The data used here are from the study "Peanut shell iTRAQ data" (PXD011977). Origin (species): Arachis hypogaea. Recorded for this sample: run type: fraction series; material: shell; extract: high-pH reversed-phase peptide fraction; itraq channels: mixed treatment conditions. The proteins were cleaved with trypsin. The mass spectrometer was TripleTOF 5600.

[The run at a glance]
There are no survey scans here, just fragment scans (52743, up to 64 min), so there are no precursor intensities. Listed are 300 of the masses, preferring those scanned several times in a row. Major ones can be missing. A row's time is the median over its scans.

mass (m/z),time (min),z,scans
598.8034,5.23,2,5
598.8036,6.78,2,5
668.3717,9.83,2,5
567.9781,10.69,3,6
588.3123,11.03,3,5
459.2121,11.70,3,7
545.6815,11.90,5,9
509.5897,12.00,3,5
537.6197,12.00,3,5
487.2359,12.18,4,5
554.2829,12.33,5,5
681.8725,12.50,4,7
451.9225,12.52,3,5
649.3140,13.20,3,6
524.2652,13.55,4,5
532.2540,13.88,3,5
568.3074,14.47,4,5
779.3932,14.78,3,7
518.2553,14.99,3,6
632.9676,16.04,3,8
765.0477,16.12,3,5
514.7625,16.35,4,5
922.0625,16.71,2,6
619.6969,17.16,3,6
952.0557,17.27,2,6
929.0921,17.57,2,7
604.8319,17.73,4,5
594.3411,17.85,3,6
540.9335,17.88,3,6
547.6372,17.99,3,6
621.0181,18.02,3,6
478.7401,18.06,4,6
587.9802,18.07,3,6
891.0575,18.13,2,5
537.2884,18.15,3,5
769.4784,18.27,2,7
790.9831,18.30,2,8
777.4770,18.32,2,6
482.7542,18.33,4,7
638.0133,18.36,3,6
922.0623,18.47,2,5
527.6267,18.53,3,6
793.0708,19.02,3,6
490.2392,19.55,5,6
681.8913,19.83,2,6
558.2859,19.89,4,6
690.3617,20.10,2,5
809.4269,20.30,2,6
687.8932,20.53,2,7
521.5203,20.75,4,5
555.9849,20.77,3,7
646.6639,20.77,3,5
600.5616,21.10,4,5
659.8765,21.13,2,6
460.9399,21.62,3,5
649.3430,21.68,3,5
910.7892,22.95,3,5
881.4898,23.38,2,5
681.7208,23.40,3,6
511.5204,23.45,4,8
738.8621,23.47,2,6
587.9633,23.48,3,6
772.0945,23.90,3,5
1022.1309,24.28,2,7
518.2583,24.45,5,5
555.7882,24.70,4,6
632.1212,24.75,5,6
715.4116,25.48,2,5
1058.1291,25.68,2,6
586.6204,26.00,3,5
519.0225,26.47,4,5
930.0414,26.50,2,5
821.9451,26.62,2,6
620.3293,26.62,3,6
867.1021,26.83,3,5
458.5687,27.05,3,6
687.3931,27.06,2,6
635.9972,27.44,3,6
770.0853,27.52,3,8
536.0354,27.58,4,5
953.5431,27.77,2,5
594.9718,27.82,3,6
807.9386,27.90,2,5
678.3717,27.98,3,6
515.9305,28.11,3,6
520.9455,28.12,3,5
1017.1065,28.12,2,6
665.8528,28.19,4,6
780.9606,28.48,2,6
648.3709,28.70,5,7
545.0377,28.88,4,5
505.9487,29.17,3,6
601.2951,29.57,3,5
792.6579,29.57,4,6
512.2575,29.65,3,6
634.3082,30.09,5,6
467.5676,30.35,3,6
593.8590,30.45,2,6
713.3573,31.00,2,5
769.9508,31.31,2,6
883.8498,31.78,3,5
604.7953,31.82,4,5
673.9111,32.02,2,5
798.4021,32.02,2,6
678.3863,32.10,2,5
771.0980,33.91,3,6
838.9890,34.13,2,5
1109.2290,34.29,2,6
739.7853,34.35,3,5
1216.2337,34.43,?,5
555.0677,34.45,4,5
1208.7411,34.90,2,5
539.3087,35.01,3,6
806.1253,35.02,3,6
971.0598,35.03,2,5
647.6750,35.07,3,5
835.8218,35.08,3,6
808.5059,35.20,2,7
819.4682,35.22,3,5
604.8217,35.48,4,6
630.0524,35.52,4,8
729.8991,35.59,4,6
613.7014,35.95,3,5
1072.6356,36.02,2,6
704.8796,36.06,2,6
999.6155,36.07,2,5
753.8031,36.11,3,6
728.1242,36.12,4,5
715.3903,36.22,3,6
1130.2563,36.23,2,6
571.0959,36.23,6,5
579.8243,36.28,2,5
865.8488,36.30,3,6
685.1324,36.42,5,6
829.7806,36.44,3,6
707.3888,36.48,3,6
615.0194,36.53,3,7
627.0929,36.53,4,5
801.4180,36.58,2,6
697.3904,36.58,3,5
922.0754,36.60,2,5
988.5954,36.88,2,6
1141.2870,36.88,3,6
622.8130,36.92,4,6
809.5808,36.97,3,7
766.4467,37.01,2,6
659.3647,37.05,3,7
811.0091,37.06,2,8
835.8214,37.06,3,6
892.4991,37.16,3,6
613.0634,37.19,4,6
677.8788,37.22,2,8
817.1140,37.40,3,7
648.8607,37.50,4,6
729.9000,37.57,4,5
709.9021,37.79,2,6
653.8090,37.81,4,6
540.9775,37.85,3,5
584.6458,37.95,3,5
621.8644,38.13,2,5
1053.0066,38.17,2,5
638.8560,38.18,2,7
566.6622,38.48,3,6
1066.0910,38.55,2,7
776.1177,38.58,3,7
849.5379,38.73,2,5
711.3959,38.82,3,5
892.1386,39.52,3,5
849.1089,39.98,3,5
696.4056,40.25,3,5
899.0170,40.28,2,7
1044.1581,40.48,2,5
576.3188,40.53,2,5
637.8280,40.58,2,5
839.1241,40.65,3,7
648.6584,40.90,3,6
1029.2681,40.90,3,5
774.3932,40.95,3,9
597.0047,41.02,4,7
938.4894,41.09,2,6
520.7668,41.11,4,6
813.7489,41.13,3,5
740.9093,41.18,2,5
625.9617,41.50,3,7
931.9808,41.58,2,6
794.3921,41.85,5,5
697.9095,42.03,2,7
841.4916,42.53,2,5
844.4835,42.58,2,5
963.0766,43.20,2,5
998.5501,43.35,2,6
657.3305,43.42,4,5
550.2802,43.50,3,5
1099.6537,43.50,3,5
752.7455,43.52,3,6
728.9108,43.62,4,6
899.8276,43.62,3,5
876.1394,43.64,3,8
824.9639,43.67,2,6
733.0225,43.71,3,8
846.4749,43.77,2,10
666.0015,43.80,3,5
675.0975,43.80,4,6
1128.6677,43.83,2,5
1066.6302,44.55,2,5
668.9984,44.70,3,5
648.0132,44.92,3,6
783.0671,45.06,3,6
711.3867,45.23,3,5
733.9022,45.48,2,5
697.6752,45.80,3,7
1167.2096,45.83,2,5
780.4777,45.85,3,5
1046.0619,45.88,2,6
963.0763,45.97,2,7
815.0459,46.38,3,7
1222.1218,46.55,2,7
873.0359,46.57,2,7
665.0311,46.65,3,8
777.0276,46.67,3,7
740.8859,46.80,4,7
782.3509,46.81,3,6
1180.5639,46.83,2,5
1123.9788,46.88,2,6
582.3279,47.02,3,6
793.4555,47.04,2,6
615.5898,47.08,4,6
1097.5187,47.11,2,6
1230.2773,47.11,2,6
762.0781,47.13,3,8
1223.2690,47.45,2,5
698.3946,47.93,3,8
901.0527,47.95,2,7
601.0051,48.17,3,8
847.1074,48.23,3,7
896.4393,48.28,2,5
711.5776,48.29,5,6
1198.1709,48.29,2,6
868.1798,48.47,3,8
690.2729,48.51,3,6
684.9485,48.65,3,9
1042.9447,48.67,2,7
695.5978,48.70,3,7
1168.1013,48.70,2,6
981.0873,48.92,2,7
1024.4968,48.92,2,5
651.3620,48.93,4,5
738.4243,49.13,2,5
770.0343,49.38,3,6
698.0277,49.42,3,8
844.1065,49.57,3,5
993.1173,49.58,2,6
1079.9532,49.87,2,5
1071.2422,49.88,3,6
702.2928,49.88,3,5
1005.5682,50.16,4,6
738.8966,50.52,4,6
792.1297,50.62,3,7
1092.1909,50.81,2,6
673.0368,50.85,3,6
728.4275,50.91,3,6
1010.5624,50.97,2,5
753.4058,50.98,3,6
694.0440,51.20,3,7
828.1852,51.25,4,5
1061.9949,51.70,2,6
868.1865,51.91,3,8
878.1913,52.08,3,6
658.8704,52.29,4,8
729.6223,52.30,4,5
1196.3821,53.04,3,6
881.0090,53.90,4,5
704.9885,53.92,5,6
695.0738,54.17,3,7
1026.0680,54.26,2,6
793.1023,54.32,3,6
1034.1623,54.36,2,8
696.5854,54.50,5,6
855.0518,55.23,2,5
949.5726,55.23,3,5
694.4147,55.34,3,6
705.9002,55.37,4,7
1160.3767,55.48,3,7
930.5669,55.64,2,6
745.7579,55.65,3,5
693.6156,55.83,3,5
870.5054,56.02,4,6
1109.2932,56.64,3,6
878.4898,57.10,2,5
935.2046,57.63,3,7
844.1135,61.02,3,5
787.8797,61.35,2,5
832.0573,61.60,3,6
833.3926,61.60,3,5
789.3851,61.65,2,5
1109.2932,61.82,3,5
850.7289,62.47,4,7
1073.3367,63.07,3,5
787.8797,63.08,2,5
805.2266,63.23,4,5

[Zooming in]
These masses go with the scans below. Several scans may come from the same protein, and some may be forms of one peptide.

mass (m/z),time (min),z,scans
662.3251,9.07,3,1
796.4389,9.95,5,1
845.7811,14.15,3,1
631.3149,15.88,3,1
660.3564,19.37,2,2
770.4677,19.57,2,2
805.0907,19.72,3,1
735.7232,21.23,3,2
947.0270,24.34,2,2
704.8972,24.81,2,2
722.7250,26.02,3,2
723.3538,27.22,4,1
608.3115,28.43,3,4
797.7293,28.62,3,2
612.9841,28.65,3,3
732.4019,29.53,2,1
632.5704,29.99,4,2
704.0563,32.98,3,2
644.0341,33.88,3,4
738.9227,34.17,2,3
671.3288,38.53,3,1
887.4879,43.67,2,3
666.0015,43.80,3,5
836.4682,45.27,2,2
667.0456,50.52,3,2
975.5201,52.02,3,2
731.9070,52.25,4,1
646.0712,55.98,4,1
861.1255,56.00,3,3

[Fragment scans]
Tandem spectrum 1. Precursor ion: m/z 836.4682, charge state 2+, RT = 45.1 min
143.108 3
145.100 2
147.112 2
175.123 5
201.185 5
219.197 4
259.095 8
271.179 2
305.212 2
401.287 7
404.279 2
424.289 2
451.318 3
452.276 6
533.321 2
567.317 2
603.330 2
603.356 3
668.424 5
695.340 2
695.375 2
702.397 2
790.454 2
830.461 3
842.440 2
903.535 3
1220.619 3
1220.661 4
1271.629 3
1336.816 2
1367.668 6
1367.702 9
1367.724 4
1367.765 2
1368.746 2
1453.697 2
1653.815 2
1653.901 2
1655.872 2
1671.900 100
Putative peptide: (+304.21)-FNEFQVSDLLR - secure, 99%
From: Glutamate decarboxylase (Ahy_A03g011260, A0A445DQ85)
Assigned peaks: 401.287 -> y3, 603.356 -> y5, 830.461 -> y7, 1220.619 -> y10, 452.276 -> b1, 695.375 -> b3, 842.440 -> b4, 1271.629 -> b8, 271.179 -> y2-NH3, 1367.668 -> b9-NH3, 424.289 -> a1, 1671.900 -> parent, 305.212 -> tag ion

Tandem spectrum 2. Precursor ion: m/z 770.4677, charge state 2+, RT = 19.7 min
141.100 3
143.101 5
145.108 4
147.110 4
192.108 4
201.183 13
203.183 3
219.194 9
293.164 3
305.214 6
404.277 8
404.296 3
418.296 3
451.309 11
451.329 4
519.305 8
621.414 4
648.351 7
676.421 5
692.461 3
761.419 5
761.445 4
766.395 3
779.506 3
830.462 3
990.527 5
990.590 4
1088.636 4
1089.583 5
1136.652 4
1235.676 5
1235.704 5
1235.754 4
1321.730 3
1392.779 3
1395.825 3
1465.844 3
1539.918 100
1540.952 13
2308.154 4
Putative peptide: (+304.21)-VDEISAAVK(+304.21) - secure, 99%
From: Uncharacterized protein (Ahy_A09g045038, A0A445BLD8)
Assigned peaks: 451.309 -> y1, 621.414 -> y3, 692.461 -> y4, 779.506 -> y5, 1136.652 -> y8, 404.277 -> b1, 519.305 -> b2, 648.351 -> b3, 761.445 -> b4, 990.527 -> b7, 830.462 -> b5-H2O, 1539.918 -> parent, 305.214 -> tag ion

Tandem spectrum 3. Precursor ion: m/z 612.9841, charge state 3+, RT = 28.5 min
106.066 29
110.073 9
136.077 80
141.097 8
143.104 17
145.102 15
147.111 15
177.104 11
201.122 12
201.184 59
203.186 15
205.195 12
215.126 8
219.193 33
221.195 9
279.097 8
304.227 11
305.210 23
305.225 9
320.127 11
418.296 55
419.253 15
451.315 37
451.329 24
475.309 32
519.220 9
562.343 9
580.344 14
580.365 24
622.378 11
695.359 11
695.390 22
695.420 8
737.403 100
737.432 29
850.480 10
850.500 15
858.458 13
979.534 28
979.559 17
Putative peptide: (+304.21)-IGFDLEYDEK(+304.21) - secure, 99%
From: a variant or close relative of Clp R domain-containing protein (Ahy_A08g041178, A0A445C1V2)
Assigned peaks: 451.315 -> y1, 580.365 -> y2, 695.390 -> y3, 858.458 -> y4, 418.296 -> b1, 475.309 -> b2, 622.378 -> b3, 737.403 -> b4, 850.500 -> b5, 979.534 -> b6, 562.343 -> y2-H2O, 279.097 -> internal YD, 136.077 -> Y immonium, 305.210 -> tag ion

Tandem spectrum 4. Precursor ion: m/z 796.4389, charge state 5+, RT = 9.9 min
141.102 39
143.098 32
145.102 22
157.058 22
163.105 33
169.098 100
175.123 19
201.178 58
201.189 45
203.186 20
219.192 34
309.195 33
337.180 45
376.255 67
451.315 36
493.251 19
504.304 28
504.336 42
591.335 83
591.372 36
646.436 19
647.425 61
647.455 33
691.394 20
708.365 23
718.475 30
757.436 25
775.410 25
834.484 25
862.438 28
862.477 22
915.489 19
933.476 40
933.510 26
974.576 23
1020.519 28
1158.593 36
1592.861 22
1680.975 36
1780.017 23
Putative peptide: (+304.21)-AQSPSSASSSASSSPAPAPAPAVEAQSDK(+304.21)APVK(+304.21) - probable, 90%
From: Dihydrolipoamide acetyltransferase component of pyruvate dehydrogenase complex (Ahy_B09g099147, A0A444XTX5)
Assigned peaks: 451.315 -> y1, 647.425 -> y3, 718.475 -> y4, 1680.975 -> y10, 1780.017 -> y11, 974.576 -> y13^2, 376.255 -> b1, 504.304 -> b2, 591.335 -> b3, 775.410 -> b5, 862.438 -> b6, 933.510 -> b7, 1020.519 -> b8, 915.489 -> b7-H2O

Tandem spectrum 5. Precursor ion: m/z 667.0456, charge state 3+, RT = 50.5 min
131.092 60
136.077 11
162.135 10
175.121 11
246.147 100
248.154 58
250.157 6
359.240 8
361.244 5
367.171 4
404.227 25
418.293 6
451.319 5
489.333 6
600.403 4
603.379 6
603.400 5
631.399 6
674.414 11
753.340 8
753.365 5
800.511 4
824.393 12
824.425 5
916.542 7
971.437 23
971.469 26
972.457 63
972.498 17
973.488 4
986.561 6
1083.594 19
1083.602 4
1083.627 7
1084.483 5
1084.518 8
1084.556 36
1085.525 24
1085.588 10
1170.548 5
Putative peptide: (+304.21)-IANALEPGETVLQALR - probable, 90%
From: OCRE domain-containing protein (Ahy_B10g101263, A0A444WZ41)
Assigned peaks: 175.121 -> y1, 359.240 -> y3, 800.511 -> y7, 986.561 -> y9, 1083.627 -> y10, 418.293 -> b1, 489.333 -> b2, 603.379 -> b3, 674.414 -> b4, 916.542 -> b6

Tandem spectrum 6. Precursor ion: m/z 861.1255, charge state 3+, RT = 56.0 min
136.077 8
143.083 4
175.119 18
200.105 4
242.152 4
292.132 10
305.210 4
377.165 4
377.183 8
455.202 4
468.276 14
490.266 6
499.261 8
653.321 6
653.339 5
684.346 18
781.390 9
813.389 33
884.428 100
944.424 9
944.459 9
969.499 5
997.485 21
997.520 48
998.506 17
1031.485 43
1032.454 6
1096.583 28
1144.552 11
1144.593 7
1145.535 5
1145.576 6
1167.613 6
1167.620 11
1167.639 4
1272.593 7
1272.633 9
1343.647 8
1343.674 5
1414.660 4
Putative peptide: (+304.21)-YTDEALVAAAQLSYQYISDR - secure, 99%
From: Clp R domain-containing protein (Ahy_A08g041178, A0A445C1V2)
Assigned peaks: 175.119 -> y1, 377.183 -> y3, 490.266 -> y4, 653.321 -> y5, 781.390 -> y6, 944.459 -> y7, 1031.485 -> y8, 1144.552 -> y9, 1272.633 -> y10, 1343.647 -> y11, 468.276 -> b1, 684.346 -> b3, 813.389 -> b4, 884.428 -> b5, 997.520 -> b6, 1096.583 -> b7, 1167.620 -> b8, 998.506 -> y18-NH3^2, 143.083 -> internal AA, 200.105 -> internal AQ, 242.152 -> internal QL, 292.132 -> internal YQ, 136.077 -> Y immonium, 305.210 -> tag ion

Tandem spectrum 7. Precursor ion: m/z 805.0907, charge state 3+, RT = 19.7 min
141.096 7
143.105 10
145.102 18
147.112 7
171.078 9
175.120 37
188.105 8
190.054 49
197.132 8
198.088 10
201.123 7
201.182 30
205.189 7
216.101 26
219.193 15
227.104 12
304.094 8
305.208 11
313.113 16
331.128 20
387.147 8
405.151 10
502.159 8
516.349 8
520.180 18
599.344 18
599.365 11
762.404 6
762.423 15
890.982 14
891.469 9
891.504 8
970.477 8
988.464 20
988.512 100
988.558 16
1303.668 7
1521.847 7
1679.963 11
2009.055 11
Putative peptide: (+42.01)-M(+15.99)NTDITASTK(+304.21)PEYPVIDR - secure, 99%
From: NADH-ubiquinone oxidoreductase 21kDa subunit N-terminal domain-containing protein (Ahy_B04g069612, A0A444ZD95)
Assigned peaks: 175.120 -> y1, 599.344 -> y5, 762.423 -> y6, 891.469 -> y7, 988.512 -> y8, 1521.847 -> y10, 890.982 -> y13^2, 2009.055 -> y15, 190.054 -> b1, 304.094 -> b2, 405.151 -> b3, 520.180 -> b4, 502.159 -> b4-H2O, 188.105 -> internal NT-CO, 198.088 -> internal NT-H2O, 216.101 -> internal NT, 227.104 -> internal PE, 313.113 -> internal NTD-H2O, 331.128 -> internal NTD

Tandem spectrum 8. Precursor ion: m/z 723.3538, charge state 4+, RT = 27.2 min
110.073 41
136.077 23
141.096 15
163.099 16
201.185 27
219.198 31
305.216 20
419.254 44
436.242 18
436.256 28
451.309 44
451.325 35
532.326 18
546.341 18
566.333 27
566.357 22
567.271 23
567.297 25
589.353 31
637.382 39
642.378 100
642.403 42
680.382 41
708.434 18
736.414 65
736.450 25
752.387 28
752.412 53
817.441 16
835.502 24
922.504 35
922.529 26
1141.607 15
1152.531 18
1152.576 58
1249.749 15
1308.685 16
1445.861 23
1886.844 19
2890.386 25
Putative peptide: (+304.21)-MMLHYNQDRDDYFNTPGVLTR - probable, 90%
From: Lecithin-cholesterol acyltransferase-like (Ahy_A07g033149, A0A445C8M1)
Assigned peaks: 642.403 -> y6, 436.256 -> b1, 567.297 -> b2, 680.382 -> b3, 817.441 -> b4, 1886.844 -> b12, 110.073 -> H immonium, 136.077 -> Y immonium, 305.216 -> tag ion

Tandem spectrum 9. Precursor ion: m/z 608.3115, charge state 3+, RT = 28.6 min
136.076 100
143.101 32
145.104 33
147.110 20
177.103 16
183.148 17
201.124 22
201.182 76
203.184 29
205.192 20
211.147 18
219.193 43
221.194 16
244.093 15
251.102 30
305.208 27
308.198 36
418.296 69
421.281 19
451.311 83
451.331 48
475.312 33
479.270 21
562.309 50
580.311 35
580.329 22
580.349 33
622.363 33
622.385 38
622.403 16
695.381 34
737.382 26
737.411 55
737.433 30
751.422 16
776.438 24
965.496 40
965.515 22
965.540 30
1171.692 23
Putative peptide: (+304.21)-IGFDLDYDEK(+304.21) - secure, 99%
From: Clp R domain-containing protein (Ahy_A08g041178, A0A445C1V2)
Assigned peaks: 451.311 -> y1, 580.349 -> y2, 695.381 -> y3, 418.296 -> b1, 475.312 -> b2, 622.385 -> b3, 737.411 -> b4, 965.515 -> b6, 136.076 -> Y immonium, 305.208 -> tag ion

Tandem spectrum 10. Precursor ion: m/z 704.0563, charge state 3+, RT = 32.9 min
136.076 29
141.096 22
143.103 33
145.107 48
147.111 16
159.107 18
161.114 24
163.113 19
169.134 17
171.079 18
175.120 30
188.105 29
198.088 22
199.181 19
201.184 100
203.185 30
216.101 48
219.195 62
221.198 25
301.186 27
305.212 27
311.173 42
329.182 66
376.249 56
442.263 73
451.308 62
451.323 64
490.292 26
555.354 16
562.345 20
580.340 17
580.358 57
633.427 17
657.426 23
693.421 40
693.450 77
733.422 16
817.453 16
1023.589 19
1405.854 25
Putative peptide: NTLLIMTSNVGSSVIEK(+304.21) - secure, 99%
From: Clp R domain-containing protein (Ahy_A08g041178, A0A445C1V2)
Assigned peaks: 451.323 -> y1, 580.358 -> y2, 693.450 -> y3, 1023.589 -> y7, 216.101 -> b2, 329.182 -> b3, 442.263 -> b4, 555.354 -> b5, 562.345 -> y2-H2O, 198.088 -> b2-H2O, 311.173 -> b3-H2O, 188.105 -> a2, 301.186 -> a3, 305.212 -> tag ion

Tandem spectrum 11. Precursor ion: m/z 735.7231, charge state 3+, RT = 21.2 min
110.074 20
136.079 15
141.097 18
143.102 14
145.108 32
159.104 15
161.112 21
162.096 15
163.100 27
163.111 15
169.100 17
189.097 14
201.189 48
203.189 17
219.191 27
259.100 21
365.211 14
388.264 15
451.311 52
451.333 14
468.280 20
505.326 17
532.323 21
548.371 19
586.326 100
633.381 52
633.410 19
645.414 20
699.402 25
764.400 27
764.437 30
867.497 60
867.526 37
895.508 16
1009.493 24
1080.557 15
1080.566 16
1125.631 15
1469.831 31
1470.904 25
Putative peptide: (+304.21)-TVQMMNAGSNPALPQVSR - probable, 90%
From: Zinc finger CCCH domain-containing protein (Ahy_B09g099446, A0A444XUN6)
Assigned peaks: 586.326 -> y5, 699.402 -> y6, 867.497 -> y8, 505.326 -> b2, 633.381 -> b3, 764.437 -> b4, 1009.493 -> b6, 1080.557 -> b7, 259.100 -> internal GSN

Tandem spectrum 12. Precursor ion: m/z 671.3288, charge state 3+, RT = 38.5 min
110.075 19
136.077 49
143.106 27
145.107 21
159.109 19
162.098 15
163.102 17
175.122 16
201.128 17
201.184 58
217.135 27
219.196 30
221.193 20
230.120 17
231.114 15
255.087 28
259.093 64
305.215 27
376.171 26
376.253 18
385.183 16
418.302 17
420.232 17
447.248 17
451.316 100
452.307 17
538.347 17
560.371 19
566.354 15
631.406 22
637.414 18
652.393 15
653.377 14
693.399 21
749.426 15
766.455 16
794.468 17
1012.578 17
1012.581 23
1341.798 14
Putative peptide: (+304.21)-ALAAYYFGSEEAM(+15.99)IR - probable, 90%
From: Clp R domain-containing protein (Ahy_A08g041178, A0A445C1V2)
Assigned peaks: 175.122 -> y1, 376.253 -> b1, 560.371 -> b3, 631.406 -> b4, 794.468 -> b5, 136.077 -> Y immonium, 305.215 -> tag ion

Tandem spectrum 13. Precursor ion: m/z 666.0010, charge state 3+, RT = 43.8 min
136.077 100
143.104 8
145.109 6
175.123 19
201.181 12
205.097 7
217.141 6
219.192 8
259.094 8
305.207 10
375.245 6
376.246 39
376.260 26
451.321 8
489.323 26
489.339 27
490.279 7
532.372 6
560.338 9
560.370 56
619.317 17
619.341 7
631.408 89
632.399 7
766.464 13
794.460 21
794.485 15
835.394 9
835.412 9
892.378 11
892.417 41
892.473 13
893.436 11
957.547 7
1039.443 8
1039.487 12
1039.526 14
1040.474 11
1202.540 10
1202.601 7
Compared with scan 12, this peptide measures about 15.98 Da lighter. Recurring here: scan 12's b1, b3, b4 and b5.
Putative peptide: (+304.21)-ALAAYYFGSEEAMIR - secure, 99%
From: Clp R domain-containing protein (Ahy_A08g041178, A0A445C1V2)
Assigned peaks: 490.279 -> y4, 619.317 -> y5, 835.394 -> y7, 892.417 -> y8, 1039.487 -> y9, 1202.540 -> y10, 376.246 -> b1, 489.339 -> b2, 560.370 -> b3, 631.408 -> b4, 794.460 -> b5, 957.547 -> b6, 532.372 -> a3, 205.097 -> internal FG, 259.094 -> internal EE, 136.077 -> Y immonium

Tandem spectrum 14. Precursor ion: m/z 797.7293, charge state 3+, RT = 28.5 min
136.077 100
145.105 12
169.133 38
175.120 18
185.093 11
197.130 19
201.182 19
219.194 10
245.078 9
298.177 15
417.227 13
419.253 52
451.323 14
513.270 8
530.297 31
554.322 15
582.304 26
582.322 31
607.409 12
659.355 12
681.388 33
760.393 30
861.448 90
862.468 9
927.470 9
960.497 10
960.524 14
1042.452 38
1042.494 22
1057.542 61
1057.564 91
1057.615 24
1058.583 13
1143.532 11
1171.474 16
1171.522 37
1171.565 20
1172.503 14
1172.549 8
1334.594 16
Putative peptide: (+304.21)-NYVDMDEYPVTTELQNR - secure, 99%
From: Glutamate decarboxylase (Ahy_A03g011260, A0A445DQ85)
Assigned peaks: 175.120 -> y1, 417.227 -> y3, 530.297 -> y4, 659.355 -> y5, 760.393 -> y6, 861.448 -> y7, 960.524 -> y8, 1057.564 -> y9, 419.253 -> b1, 582.322 -> b2, 681.388 -> b3, 927.470 -> b5, 1042.494 -> b6, 1171.522 -> b7, 1334.594 -> b8, 513.270 -> y4-NH3, 554.322 -> a2, 1143.532 -> a7, 169.133 -> internal PV-CO, 197.130 -> internal PV, 245.078 -> internal DE, 298.177 -> internal PVT, 136.077 -> Y immonium

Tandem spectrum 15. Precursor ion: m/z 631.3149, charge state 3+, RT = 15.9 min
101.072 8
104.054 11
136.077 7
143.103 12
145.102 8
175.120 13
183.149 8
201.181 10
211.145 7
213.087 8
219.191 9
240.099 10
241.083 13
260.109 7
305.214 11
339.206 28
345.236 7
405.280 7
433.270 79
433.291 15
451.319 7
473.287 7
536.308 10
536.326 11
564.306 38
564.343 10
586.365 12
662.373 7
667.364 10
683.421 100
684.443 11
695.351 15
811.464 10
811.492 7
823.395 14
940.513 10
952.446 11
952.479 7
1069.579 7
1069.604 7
Putative peptide: (+304.21)-QMMQEEQPLQVAR - secure, 99%
From: AAA+ ATPase domain-containing protein (Ahy_B02g057759, A0A445ACR5)
Assigned peaks: 175.120 -> y1, 473.287 -> y4, 586.365 -> y5, 683.421 -> y6, 811.492 -> y7, 940.513 -> y8, 1069.579 -> y9, 433.270 -> b1, 564.306 -> b2, 695.351 -> b3, 823.395 -> b4, 952.446 -> b5, 405.280 -> a1, 536.308 -> a2, 667.364 -> a3, 183.149 -> internal PL-CO, 211.145 -> internal PL, 101.072 -> Q immonium, 104.054 -> M immonium, 305.214 -> tag ion

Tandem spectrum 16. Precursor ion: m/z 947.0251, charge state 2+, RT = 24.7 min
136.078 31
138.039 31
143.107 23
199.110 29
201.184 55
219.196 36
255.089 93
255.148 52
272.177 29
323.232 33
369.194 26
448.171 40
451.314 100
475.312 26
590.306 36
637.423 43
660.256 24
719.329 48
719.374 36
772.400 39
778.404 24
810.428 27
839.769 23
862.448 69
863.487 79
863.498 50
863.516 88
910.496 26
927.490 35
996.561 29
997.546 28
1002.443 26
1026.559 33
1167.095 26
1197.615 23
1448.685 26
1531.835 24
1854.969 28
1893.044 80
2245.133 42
Putative peptide: not identified

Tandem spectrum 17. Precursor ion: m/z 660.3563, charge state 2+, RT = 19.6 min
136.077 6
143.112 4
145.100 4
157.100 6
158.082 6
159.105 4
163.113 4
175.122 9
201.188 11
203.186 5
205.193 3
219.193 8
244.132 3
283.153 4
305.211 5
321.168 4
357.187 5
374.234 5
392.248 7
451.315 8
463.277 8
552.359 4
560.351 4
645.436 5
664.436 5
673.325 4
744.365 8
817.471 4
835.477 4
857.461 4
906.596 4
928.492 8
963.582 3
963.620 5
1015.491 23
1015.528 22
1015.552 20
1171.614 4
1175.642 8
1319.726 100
Putative peptide: (+304.21)-SAIASTFYR - secure, 99%
From: Aminotransferase class I/classII large domain-containing protein (Ahy_A02g005786, A0A445E7W0)
Assigned peaks: 175.122 -> y1, 673.325 -> y5, 744.365 -> y6, 857.461 -> y7, 928.492 -> y8, 392.248 -> b1, 463.277 -> b2, 835.477 -> b6, 817.471 -> b6-H2O, 1319.726 -> parent, 136.077 -> Y immonium, 305.211 -> tag ion

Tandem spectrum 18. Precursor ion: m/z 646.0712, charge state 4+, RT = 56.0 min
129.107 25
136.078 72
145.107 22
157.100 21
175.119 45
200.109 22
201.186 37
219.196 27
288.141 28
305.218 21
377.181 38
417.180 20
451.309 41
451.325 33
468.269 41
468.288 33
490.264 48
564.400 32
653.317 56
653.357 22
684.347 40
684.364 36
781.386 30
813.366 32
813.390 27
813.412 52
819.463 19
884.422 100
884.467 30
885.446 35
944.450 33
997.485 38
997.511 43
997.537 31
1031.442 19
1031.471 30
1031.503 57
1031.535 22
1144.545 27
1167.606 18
The same neutral mass as scan 6, in a different charge state and at about the same time. The peaks in common include that scan's y1, y3, y4, y5, y6, y7, y8 and y9.
Putative peptide: (+304.21)-YTDEALVAAAQLSYQYISDR - secure, 99%
From: Clp R domain-containing protein (Ahy_A08g041178, A0A445C1V2)
Assigned peaks: 175.119 -> y1, 377.181 -> y3, 490.264 -> y4, 653.317 -> y5, 781.386 -> y6, 944.450 -> y7, 1031.471 -> y8, 1144.545 -> y9, 468.269 -> b1, 684.347 -> b3, 813.390 -> b4, 884.422 -> b5, 997.511 -> b6, 1167.606 -> b8, 136.078 -> Y immonium

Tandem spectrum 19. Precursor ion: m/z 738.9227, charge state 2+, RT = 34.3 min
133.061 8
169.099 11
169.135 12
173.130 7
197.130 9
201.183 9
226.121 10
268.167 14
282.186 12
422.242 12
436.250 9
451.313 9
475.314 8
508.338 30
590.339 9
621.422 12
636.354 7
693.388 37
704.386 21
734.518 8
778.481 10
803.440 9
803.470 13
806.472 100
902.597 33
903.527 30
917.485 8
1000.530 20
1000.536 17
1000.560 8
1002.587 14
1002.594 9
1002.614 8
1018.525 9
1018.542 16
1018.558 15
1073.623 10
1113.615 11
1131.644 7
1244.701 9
Putative peptide: (+304.21)-MSLGLPVAATVN - secure, 99%
From: 60S ribosomal protein L23 (Ahy_B02g058791, A0A445AFG1)
Assigned peaks: 133.061 -> y1, 436.250 -> b1, 693.388 -> b4, 806.472 -> b5, 903.527 -> b6, 1002.594 -> b7, 1073.623 -> b8, 778.481 -> a5

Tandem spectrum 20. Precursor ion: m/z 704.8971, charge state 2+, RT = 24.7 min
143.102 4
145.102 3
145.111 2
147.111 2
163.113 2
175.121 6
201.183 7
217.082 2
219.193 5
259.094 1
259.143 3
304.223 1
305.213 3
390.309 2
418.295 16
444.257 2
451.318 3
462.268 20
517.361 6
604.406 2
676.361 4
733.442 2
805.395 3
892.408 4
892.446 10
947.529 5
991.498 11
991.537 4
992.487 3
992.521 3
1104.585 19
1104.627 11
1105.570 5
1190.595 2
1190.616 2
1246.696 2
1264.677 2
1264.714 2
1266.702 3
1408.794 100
Putative peptide: (+304.21)-LVSEVDSVTR - secure, 99%
From: glutathione transferase (Ahy_B02g059269, A0A445AGE9)
Assigned peaks: 175.121 -> y1, 462.268 -> y4, 676.361 -> y6, 805.395 -> y7, 892.446 -> y8, 991.498 -> y9, 418.295 -> b1, 517.361 -> b2, 604.406 -> b3, 733.442 -> b4, 947.529 -> b6, 259.143 -> y2-NH3, 444.257 -> y4-H2O, 390.309 -> a1, 1408.794 -> parent, 305.213 -> tag ion

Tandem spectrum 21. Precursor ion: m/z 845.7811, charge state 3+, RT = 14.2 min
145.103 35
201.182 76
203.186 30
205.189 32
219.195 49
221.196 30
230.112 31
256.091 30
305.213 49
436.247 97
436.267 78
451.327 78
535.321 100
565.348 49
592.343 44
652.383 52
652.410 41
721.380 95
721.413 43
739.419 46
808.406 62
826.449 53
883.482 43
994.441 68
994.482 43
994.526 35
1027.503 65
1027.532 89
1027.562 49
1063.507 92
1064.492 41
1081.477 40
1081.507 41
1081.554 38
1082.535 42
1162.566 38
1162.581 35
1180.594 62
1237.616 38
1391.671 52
Putative peptide: (+304.21)-MVGESADSVGATVGSGSSSNK(+304.21) - secure, 99%
From: a variant or close relative of Clp R domain-containing protein (Ahy_A08g041178, A0A445C1V2)
Assigned peaks: 451.327 -> y1, 652.383 -> y3, 739.419 -> y4, 826.449 -> y5, 883.482 -> y6, 1027.532 -> y8, 436.247 -> b1, 535.321 -> b2, 592.343 -> b3, 721.380 -> b4, 808.406 -> b5, 994.482 -> b7, 1081.507 -> b8, 1180.594 -> b9, 1237.616 -> b10, 721.413 -> y4-H2O, 1063.507 -> b8-H2O, 1162.566 -> b9-H2O, 1391.671 -> b12-H2O, 230.112 -> internal GAT, 305.213 -> tag ion

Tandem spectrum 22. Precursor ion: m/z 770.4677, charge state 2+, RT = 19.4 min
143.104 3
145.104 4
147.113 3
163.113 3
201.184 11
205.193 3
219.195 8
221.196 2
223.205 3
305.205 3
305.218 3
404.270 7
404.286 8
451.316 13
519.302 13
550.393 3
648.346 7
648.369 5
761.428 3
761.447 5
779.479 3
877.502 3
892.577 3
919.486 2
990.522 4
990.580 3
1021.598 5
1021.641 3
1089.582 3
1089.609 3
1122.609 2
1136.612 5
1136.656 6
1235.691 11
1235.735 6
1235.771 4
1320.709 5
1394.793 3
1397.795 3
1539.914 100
Same precursor as scan 2 and at about the same time. Recurring here: scan 2's b1, b2, b3, b4, b7, y1 and y8.
Putative peptide: (+304.21)-VDEISAAVK(+304.21) - secure, 99%
From: Uncharacterized protein (Ahy_A09g045038, A0A445BLD8)
Assigned peaks: 451.316 -> y1, 550.393 -> y2, 779.479 -> y5, 892.577 -> y6, 1021.598 -> y7, 1136.656 -> y8, 404.286 -> b1, 519.302 -> b2, 648.346 -> b3, 761.428 -> b4, 919.486 -> b6, 990.522 -> b7, 1089.609 -> b8, 761.447 -> parent-H2O^2, 1539.914 -> parent

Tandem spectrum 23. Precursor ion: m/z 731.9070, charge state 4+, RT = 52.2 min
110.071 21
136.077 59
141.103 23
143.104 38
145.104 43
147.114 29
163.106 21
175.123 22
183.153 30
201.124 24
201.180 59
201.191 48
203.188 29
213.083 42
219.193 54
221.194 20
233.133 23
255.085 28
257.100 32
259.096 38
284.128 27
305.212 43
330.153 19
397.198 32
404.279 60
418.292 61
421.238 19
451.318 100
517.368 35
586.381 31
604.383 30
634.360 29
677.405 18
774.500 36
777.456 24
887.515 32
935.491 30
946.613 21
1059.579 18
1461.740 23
Putative peptide: (+304.21)-VISLGIGDTTEPIPDAITSAMSK(+304.21) - uncertain, 60%
From: Aminotransferase class I/classII large domain-containing protein (Ahy_A02g005786, A0A445E7W0), if the peptide is right
Assigned peaks: 451.318 -> y1, 404.279 -> b1, 517.368 -> b2, 774.500 -> b5, 586.381 -> b3-H2O, 305.212 -> tag ion

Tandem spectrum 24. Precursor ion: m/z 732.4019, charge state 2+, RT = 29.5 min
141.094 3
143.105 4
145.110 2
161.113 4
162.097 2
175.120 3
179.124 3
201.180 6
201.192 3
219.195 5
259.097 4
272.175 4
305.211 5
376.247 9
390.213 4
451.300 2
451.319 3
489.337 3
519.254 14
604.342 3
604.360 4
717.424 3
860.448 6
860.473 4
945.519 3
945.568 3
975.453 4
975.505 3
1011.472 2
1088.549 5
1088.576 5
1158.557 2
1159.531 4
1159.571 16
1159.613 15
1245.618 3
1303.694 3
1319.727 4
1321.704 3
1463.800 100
Putative peptide: (+304.21)-AIDLIDEAGSR - uncertain, 50%; (+304.21)-AIDLLDEAGSR - uncertain, 50%
I/L variants: identical fragment masses.
From: Clp R domain-containing protein (Ahy_A08g041178, A0A445C1V2)
Assigned peaks (top candidate): 175.120 -> y1, 390.213 -> y4, 519.254 -> y5, 860.448 -> y8, 1088.549 -> y10, 376.247 -> b1, 489.337 -> b2, 604.360 -> b3, 945.568 -> b6, 1463.800 -> parent

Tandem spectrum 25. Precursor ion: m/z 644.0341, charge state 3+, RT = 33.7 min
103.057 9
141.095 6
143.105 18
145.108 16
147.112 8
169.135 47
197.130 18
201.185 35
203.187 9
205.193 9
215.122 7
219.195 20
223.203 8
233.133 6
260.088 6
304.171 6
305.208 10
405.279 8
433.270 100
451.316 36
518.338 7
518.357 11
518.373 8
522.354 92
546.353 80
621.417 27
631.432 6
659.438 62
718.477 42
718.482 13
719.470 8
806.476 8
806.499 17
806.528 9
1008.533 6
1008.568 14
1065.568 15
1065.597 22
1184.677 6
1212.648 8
Putative peptide: (+304.21)-QLLFSDGFPVAK(+304.21) - secure, 99%
From: Aminotransferase class I/classII large domain-containing protein (Ahy_A02g005786, A0A445E7W0)
Assigned peaks: 451.316 -> y1, 522.354 -> y2, 621.417 -> y3, 718.477 -> y4, 433.270 -> b1, 546.353 -> b2, 659.438 -> b3, 806.499 -> b4, 1008.568 -> b6, 1065.597 -> b7, 1212.648 -> b8, 405.279 -> a1, 518.357 -> a2, 631.432 -> a3, 197.130 -> internal PV, 260.088 -> internal SDG

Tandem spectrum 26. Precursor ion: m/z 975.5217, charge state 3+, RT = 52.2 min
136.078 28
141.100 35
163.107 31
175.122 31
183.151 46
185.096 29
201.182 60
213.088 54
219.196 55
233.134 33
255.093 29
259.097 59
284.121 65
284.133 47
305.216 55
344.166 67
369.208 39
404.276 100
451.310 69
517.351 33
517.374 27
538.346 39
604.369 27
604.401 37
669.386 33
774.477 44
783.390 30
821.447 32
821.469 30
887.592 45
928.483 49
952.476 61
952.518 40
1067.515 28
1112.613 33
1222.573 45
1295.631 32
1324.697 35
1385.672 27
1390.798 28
Putative peptide: (+304.21)-VISLGIGDTTEPIPDAITSAMSK(+304.21) - probable, 90%
From: Aminotransferase class I/classII large domain-containing protein (Ahy_A02g005786, A0A445E7W0)
Assigned peaks: 451.310 -> y1, 538.346 -> y2, 669.386 -> y3, 928.483 -> y6, 1112.613 -> y8, 1324.697 -> y10, 404.276 -> b1, 517.374 -> b2, 604.401 -> b3, 887.592 -> b6, 1390.798 -> b11, 284.121 -> internal PDA

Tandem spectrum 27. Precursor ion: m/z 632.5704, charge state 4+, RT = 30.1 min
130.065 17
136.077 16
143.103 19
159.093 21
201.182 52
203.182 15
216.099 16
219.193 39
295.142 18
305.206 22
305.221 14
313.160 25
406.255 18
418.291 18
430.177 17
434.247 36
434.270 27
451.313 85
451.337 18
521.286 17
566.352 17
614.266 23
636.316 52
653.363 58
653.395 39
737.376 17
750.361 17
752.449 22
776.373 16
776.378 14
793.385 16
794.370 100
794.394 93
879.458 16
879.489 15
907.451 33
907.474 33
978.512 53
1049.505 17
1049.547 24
Putative peptide: (+304.21)-ESDTGLAAPSQWDLVSDK(+304.21) - secure, 99%
From: AAA+ ATPase domain-containing protein (Ahy_B02g057759, A0A445ACR5)
Assigned peaks: 451.313 -> y1, 566.352 -> y2, 752.449 -> y4, 434.247 -> b1, 521.286 -> b2, 636.316 -> b3, 737.376 -> b4, 794.394 -> b5, 907.474 -> b6, 978.512 -> b7, 1049.547 -> b8, 776.373 -> b5-H2O, 406.255 -> a1, 216.099 -> internal SQ, 430.177 -> internal QWD, 159.093 -> W immonium

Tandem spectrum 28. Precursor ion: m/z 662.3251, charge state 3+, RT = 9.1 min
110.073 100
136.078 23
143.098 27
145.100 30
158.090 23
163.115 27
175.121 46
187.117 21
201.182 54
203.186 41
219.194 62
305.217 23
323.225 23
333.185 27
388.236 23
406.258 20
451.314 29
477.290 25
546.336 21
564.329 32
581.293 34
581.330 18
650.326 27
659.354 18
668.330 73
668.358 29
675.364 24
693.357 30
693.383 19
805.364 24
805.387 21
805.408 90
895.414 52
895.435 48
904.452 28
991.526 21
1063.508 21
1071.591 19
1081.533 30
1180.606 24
Putative peptide: (+304.21)-TASESDVSVHSTFASR - secure, 99%
From: Glutamate decarboxylase (Ahy_A03g011260, A0A445DQ85)
Assigned peaks: 175.121 -> y1, 333.185 -> y3, 581.293 -> y5, 668.330 -> y6, 805.387 -> y7, 904.452 -> y8, 406.258 -> b1, 477.290 -> b2, 564.329 -> b3, 693.383 -> b4, 895.435 -> b6, 1081.533 -> b8, 1180.606 -> b9, 158.090 -> y1-NH3, 650.326 -> y6-H2O, 675.364 -> b4-H2O, 1063.508 -> b8-H2O, 110.073 -> H immonium

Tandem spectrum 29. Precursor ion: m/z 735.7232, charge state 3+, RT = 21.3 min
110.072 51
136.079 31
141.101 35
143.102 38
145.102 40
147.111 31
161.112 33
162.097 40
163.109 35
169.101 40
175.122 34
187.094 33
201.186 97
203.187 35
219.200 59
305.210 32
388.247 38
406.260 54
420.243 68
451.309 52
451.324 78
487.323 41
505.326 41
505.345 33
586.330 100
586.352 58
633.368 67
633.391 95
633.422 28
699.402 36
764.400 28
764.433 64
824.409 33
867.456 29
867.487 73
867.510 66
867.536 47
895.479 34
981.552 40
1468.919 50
Same precursor as scan 11 and at about the same time. Shared peaks include that scan's b2, b3, b4, y5, y6 and y8.
Putative peptide: (+304.21)-TVQMMNAGSNPALPQVSR - secure, 99%
From: Zinc finger CCCH domain-containing protein (Ahy_B09g099446, A0A444XUN6)
Assigned peaks: 175.122 -> y1, 586.330 -> y5, 699.402 -> y6, 867.510 -> y8, 981.552 -> y9, 406.260 -> b1, 505.326 -> b2, 633.391 -> b3, 764.433 -> b4, 895.479 -> b5, 487.323 -> b2-H2O

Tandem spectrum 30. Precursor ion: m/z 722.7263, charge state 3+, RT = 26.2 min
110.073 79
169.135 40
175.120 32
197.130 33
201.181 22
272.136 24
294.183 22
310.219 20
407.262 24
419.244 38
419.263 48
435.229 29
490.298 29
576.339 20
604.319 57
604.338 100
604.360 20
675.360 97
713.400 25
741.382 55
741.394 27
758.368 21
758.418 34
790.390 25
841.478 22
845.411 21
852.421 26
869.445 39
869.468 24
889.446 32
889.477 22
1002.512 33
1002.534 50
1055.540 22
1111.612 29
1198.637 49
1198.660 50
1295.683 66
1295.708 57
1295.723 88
Putative peptide: (+304.21)-DRFFLQPLSPSEAAQR - probable, 90%
From: 16 kDa subunit of oxygen evolving system of photosystem II (Ahy_A02g009518, A0A445EH87)
Assigned peaks: 175.120 -> y1, 758.368 -> y7, 845.411 -> y8, 1055.540 -> y10, 576.339 -> b2, 1111.612 -> b6
Apparently also in the isolation window: (+304.21)-NANHQPPVLVDLSWNR (3+, m/z 722.06): 741.394 -> b4, 869.445 -> b5, 889.446 -> y7, 1002.534 -> y8, 1295.708 -> y11

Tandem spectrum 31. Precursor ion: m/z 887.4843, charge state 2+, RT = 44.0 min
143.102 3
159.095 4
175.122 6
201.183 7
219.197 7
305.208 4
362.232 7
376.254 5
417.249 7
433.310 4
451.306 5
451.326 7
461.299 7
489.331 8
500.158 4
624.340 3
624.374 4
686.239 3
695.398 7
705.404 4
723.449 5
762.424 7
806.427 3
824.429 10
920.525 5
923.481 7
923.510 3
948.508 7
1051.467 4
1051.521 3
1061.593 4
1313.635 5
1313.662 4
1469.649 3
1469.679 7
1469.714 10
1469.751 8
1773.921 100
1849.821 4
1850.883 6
Putative peptide: (+304.21)-GVYVM(+15.99)MSGLVLER - uncertain, 40%; (+304.21)-GVYVMM(+15.99)SGLVLER - outside chance, 25%
The site of the modification is ambiguous.
From: Acyl-CoA dehydrogenase/oxidase C-terminal domain-containing protein (Ahy_A04g020637, A0A445DI79), if the peptide is right
Assigned peaks (top candidate): 175.122 -> y1, 417.249 -> y3, 1051.521 -> y9, 1313.662 -> y11, 362.232 -> b1, 461.299 -> b2, 624.374 -> b3, 433.310 -> a2

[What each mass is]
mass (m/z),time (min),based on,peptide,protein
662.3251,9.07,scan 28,(+304.21)-TASESDVSVHSTFASR,Glutamate decarboxylase (A0A445DQ85)
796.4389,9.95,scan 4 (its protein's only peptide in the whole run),(+304.21)-AQSPSSASSSASSSPAPAPAPAVEAQSDK(+304.21)APVK(+304.21),Dihydrolipoamide acetyltransferase component of pyruvate dehydrogenase complex (A0A444XTX5) (rests on one peptide)
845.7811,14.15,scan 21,(+304.21)-MVGESADSVGATVGSGSSSNK(+304.21),a variant or close relative of Clp R domain-containing protein (A0A445C1V2)
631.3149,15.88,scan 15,(+304.21)-QMMQEEQPLQVAR,AAA+ ATPase domain-containing protein (A0A445ACR5)
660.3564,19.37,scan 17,(+304.21)-SAIASTFYR,Aminotransferase class I/classII large domain-containing protein (A0A445E7W0)
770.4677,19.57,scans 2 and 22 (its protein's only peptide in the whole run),(+304.21)-VDEISAAVK(+304.21),Uncharacterized protein (A0A445BLD8) (rests on one peptide)
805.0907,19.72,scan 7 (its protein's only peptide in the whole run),(+42.01)-M(+15.99)NTDITASTK(+304.21)PEYPVIDR,NADH-ubiquinone oxidoreductase 21kDa subunit N-terminal domain-containing protein (A0A444ZD95) (rests on one peptide)
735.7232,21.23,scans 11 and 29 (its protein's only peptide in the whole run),(+304.21)-TVQMMNAGSNPALPQVSR,Zinc finger CCCH domain-containing protein (A0A444XUN6) (rests on one peptide)
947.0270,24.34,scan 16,unassigned,-
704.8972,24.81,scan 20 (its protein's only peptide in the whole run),(+304.21)-LVSEVDSVTR,glutathione transferase (A0A445AGE9) (rests on one peptide)
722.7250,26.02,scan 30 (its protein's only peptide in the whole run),(+304.21)-DRFFLQPLSPSEAAQR,16 kDa subunit of oxygen evolving system of photosystem II (A0A445EH87) (rests on one peptide)
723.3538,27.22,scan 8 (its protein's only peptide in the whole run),(+304.21)-MMLHYNQDRDDYFNTPGVLTR,Lecithin-cholesterol acyltransferase-like (A0A445C8M1) (rests on one peptide)
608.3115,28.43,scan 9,(+304.21)-IGFDLDYDEK(+304.21),Clp R domain-containing protein (A0A445C1V2)
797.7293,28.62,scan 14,(+304.21)-NYVDMDEYPVTTELQNR,Glutamate decarboxylase (A0A445DQ85)
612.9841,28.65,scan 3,(+304.21)-IGFDLEYDEK(+304.21),a variant or close relative of Clp R domain-containing protein (A0A445C1V2)
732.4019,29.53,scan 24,(+304.21)-AIDLIDEAGSR (I or L uncertain),Clp R domain-containing protein (A0A445C1V2)
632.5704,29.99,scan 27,(+304.21)-ESDTGLAAPSQWDLVSDK(+304.21),AAA+ ATPase domain-containing protein (A0A445ACR5)
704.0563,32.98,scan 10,NTLLIMTSNVGSSVIEK(+304.21),Clp R domain-containing protein (A0A445C1V2)
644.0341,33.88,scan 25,(+304.21)-QLLFSDGFPVAK(+304.21),Aminotransferase class I/classII large domain-containing protein (A0A445E7W0)
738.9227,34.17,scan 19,(+304.21)-MSLGLPVAATVN,60S ribosomal protein L23 (A0A445AFG1)
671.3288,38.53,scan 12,(+304.21)-ALAAYYFGSEEAM(+15.99)IR,Clp R domain-containing protein (A0A445C1V2)
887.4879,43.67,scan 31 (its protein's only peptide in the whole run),(+304.21)-GVYVM(+15.99)MSGLVLER (only a guess),"Acyl-CoA dehydrogenase/oxidase C-terminal domain-containing protein (A0A445DI79), if the peptide is right (rests on one peptide)"
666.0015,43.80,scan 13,(+304.21)-ALAAYYFGSEEAMIR,Clp R domain-containing protein (A0A445C1V2)
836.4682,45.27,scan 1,(+304.21)-FNEFQVSDLLR,Glutamate decarboxylase (A0A445DQ85)
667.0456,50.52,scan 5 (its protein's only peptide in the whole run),(+304.21)-IANALEPGETVLQALR,OCRE domain-containing protein (A0A444WZ41) (rests on one peptide)
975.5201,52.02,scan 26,(+304.21)-VISLGIGDTTEPIPDAITSAMSK(+304.21),Aminotransferase class I/classII large domain-containing protein (A0A445E7W0)
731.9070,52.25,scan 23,(+304.21)-VISLGIGDTTEPIPDAITSAMSK(+304.21) (uncertain),"Aminotransferase class I/classII large domain-containing protein (A0A445E7W0), if the peptide is right"
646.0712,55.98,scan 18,(+304.21)-YTDEALVAAAQLSYQYISDR,Clp R domain-containing protein (A0A445C1V2)
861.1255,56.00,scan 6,(+304.21)-YTDEALVAAAQLSYQYISDR,Clp R domain-containing protein (A0A445C1V2)

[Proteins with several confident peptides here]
- Scans 1, 14 and 28: 3 peptides of Glutamate decarboxylase (Ahy_A03g011260, A0A445DQ85). These scans cover residues 6-21, 83-99 and 386-396 of its 500 residues.
- Scans 3, 6, 9, 10, 12, 13, 18, 21 and 24: 7 peptides of Clp R domain-containing protein (Ahy_A08g041178, A0A445C1V2) or of its close relatives.
- Scans 15 and 27: 2 peptides of AAA+ ATPase domain-containing protein (Ahy_B02g057759, A0A445ACR5). These scans cover residues 100-130 of its 466 residues.
- Scans 17, 25 and 26: 3 peptides of Aminotransferase class I/classII large domain-containing protein (Ahy_A02g005786, A0A445E7W0). These scans cover residues 282-304, 329-337 and 511-522 of its 656 residues. Scan 23 may belong here too.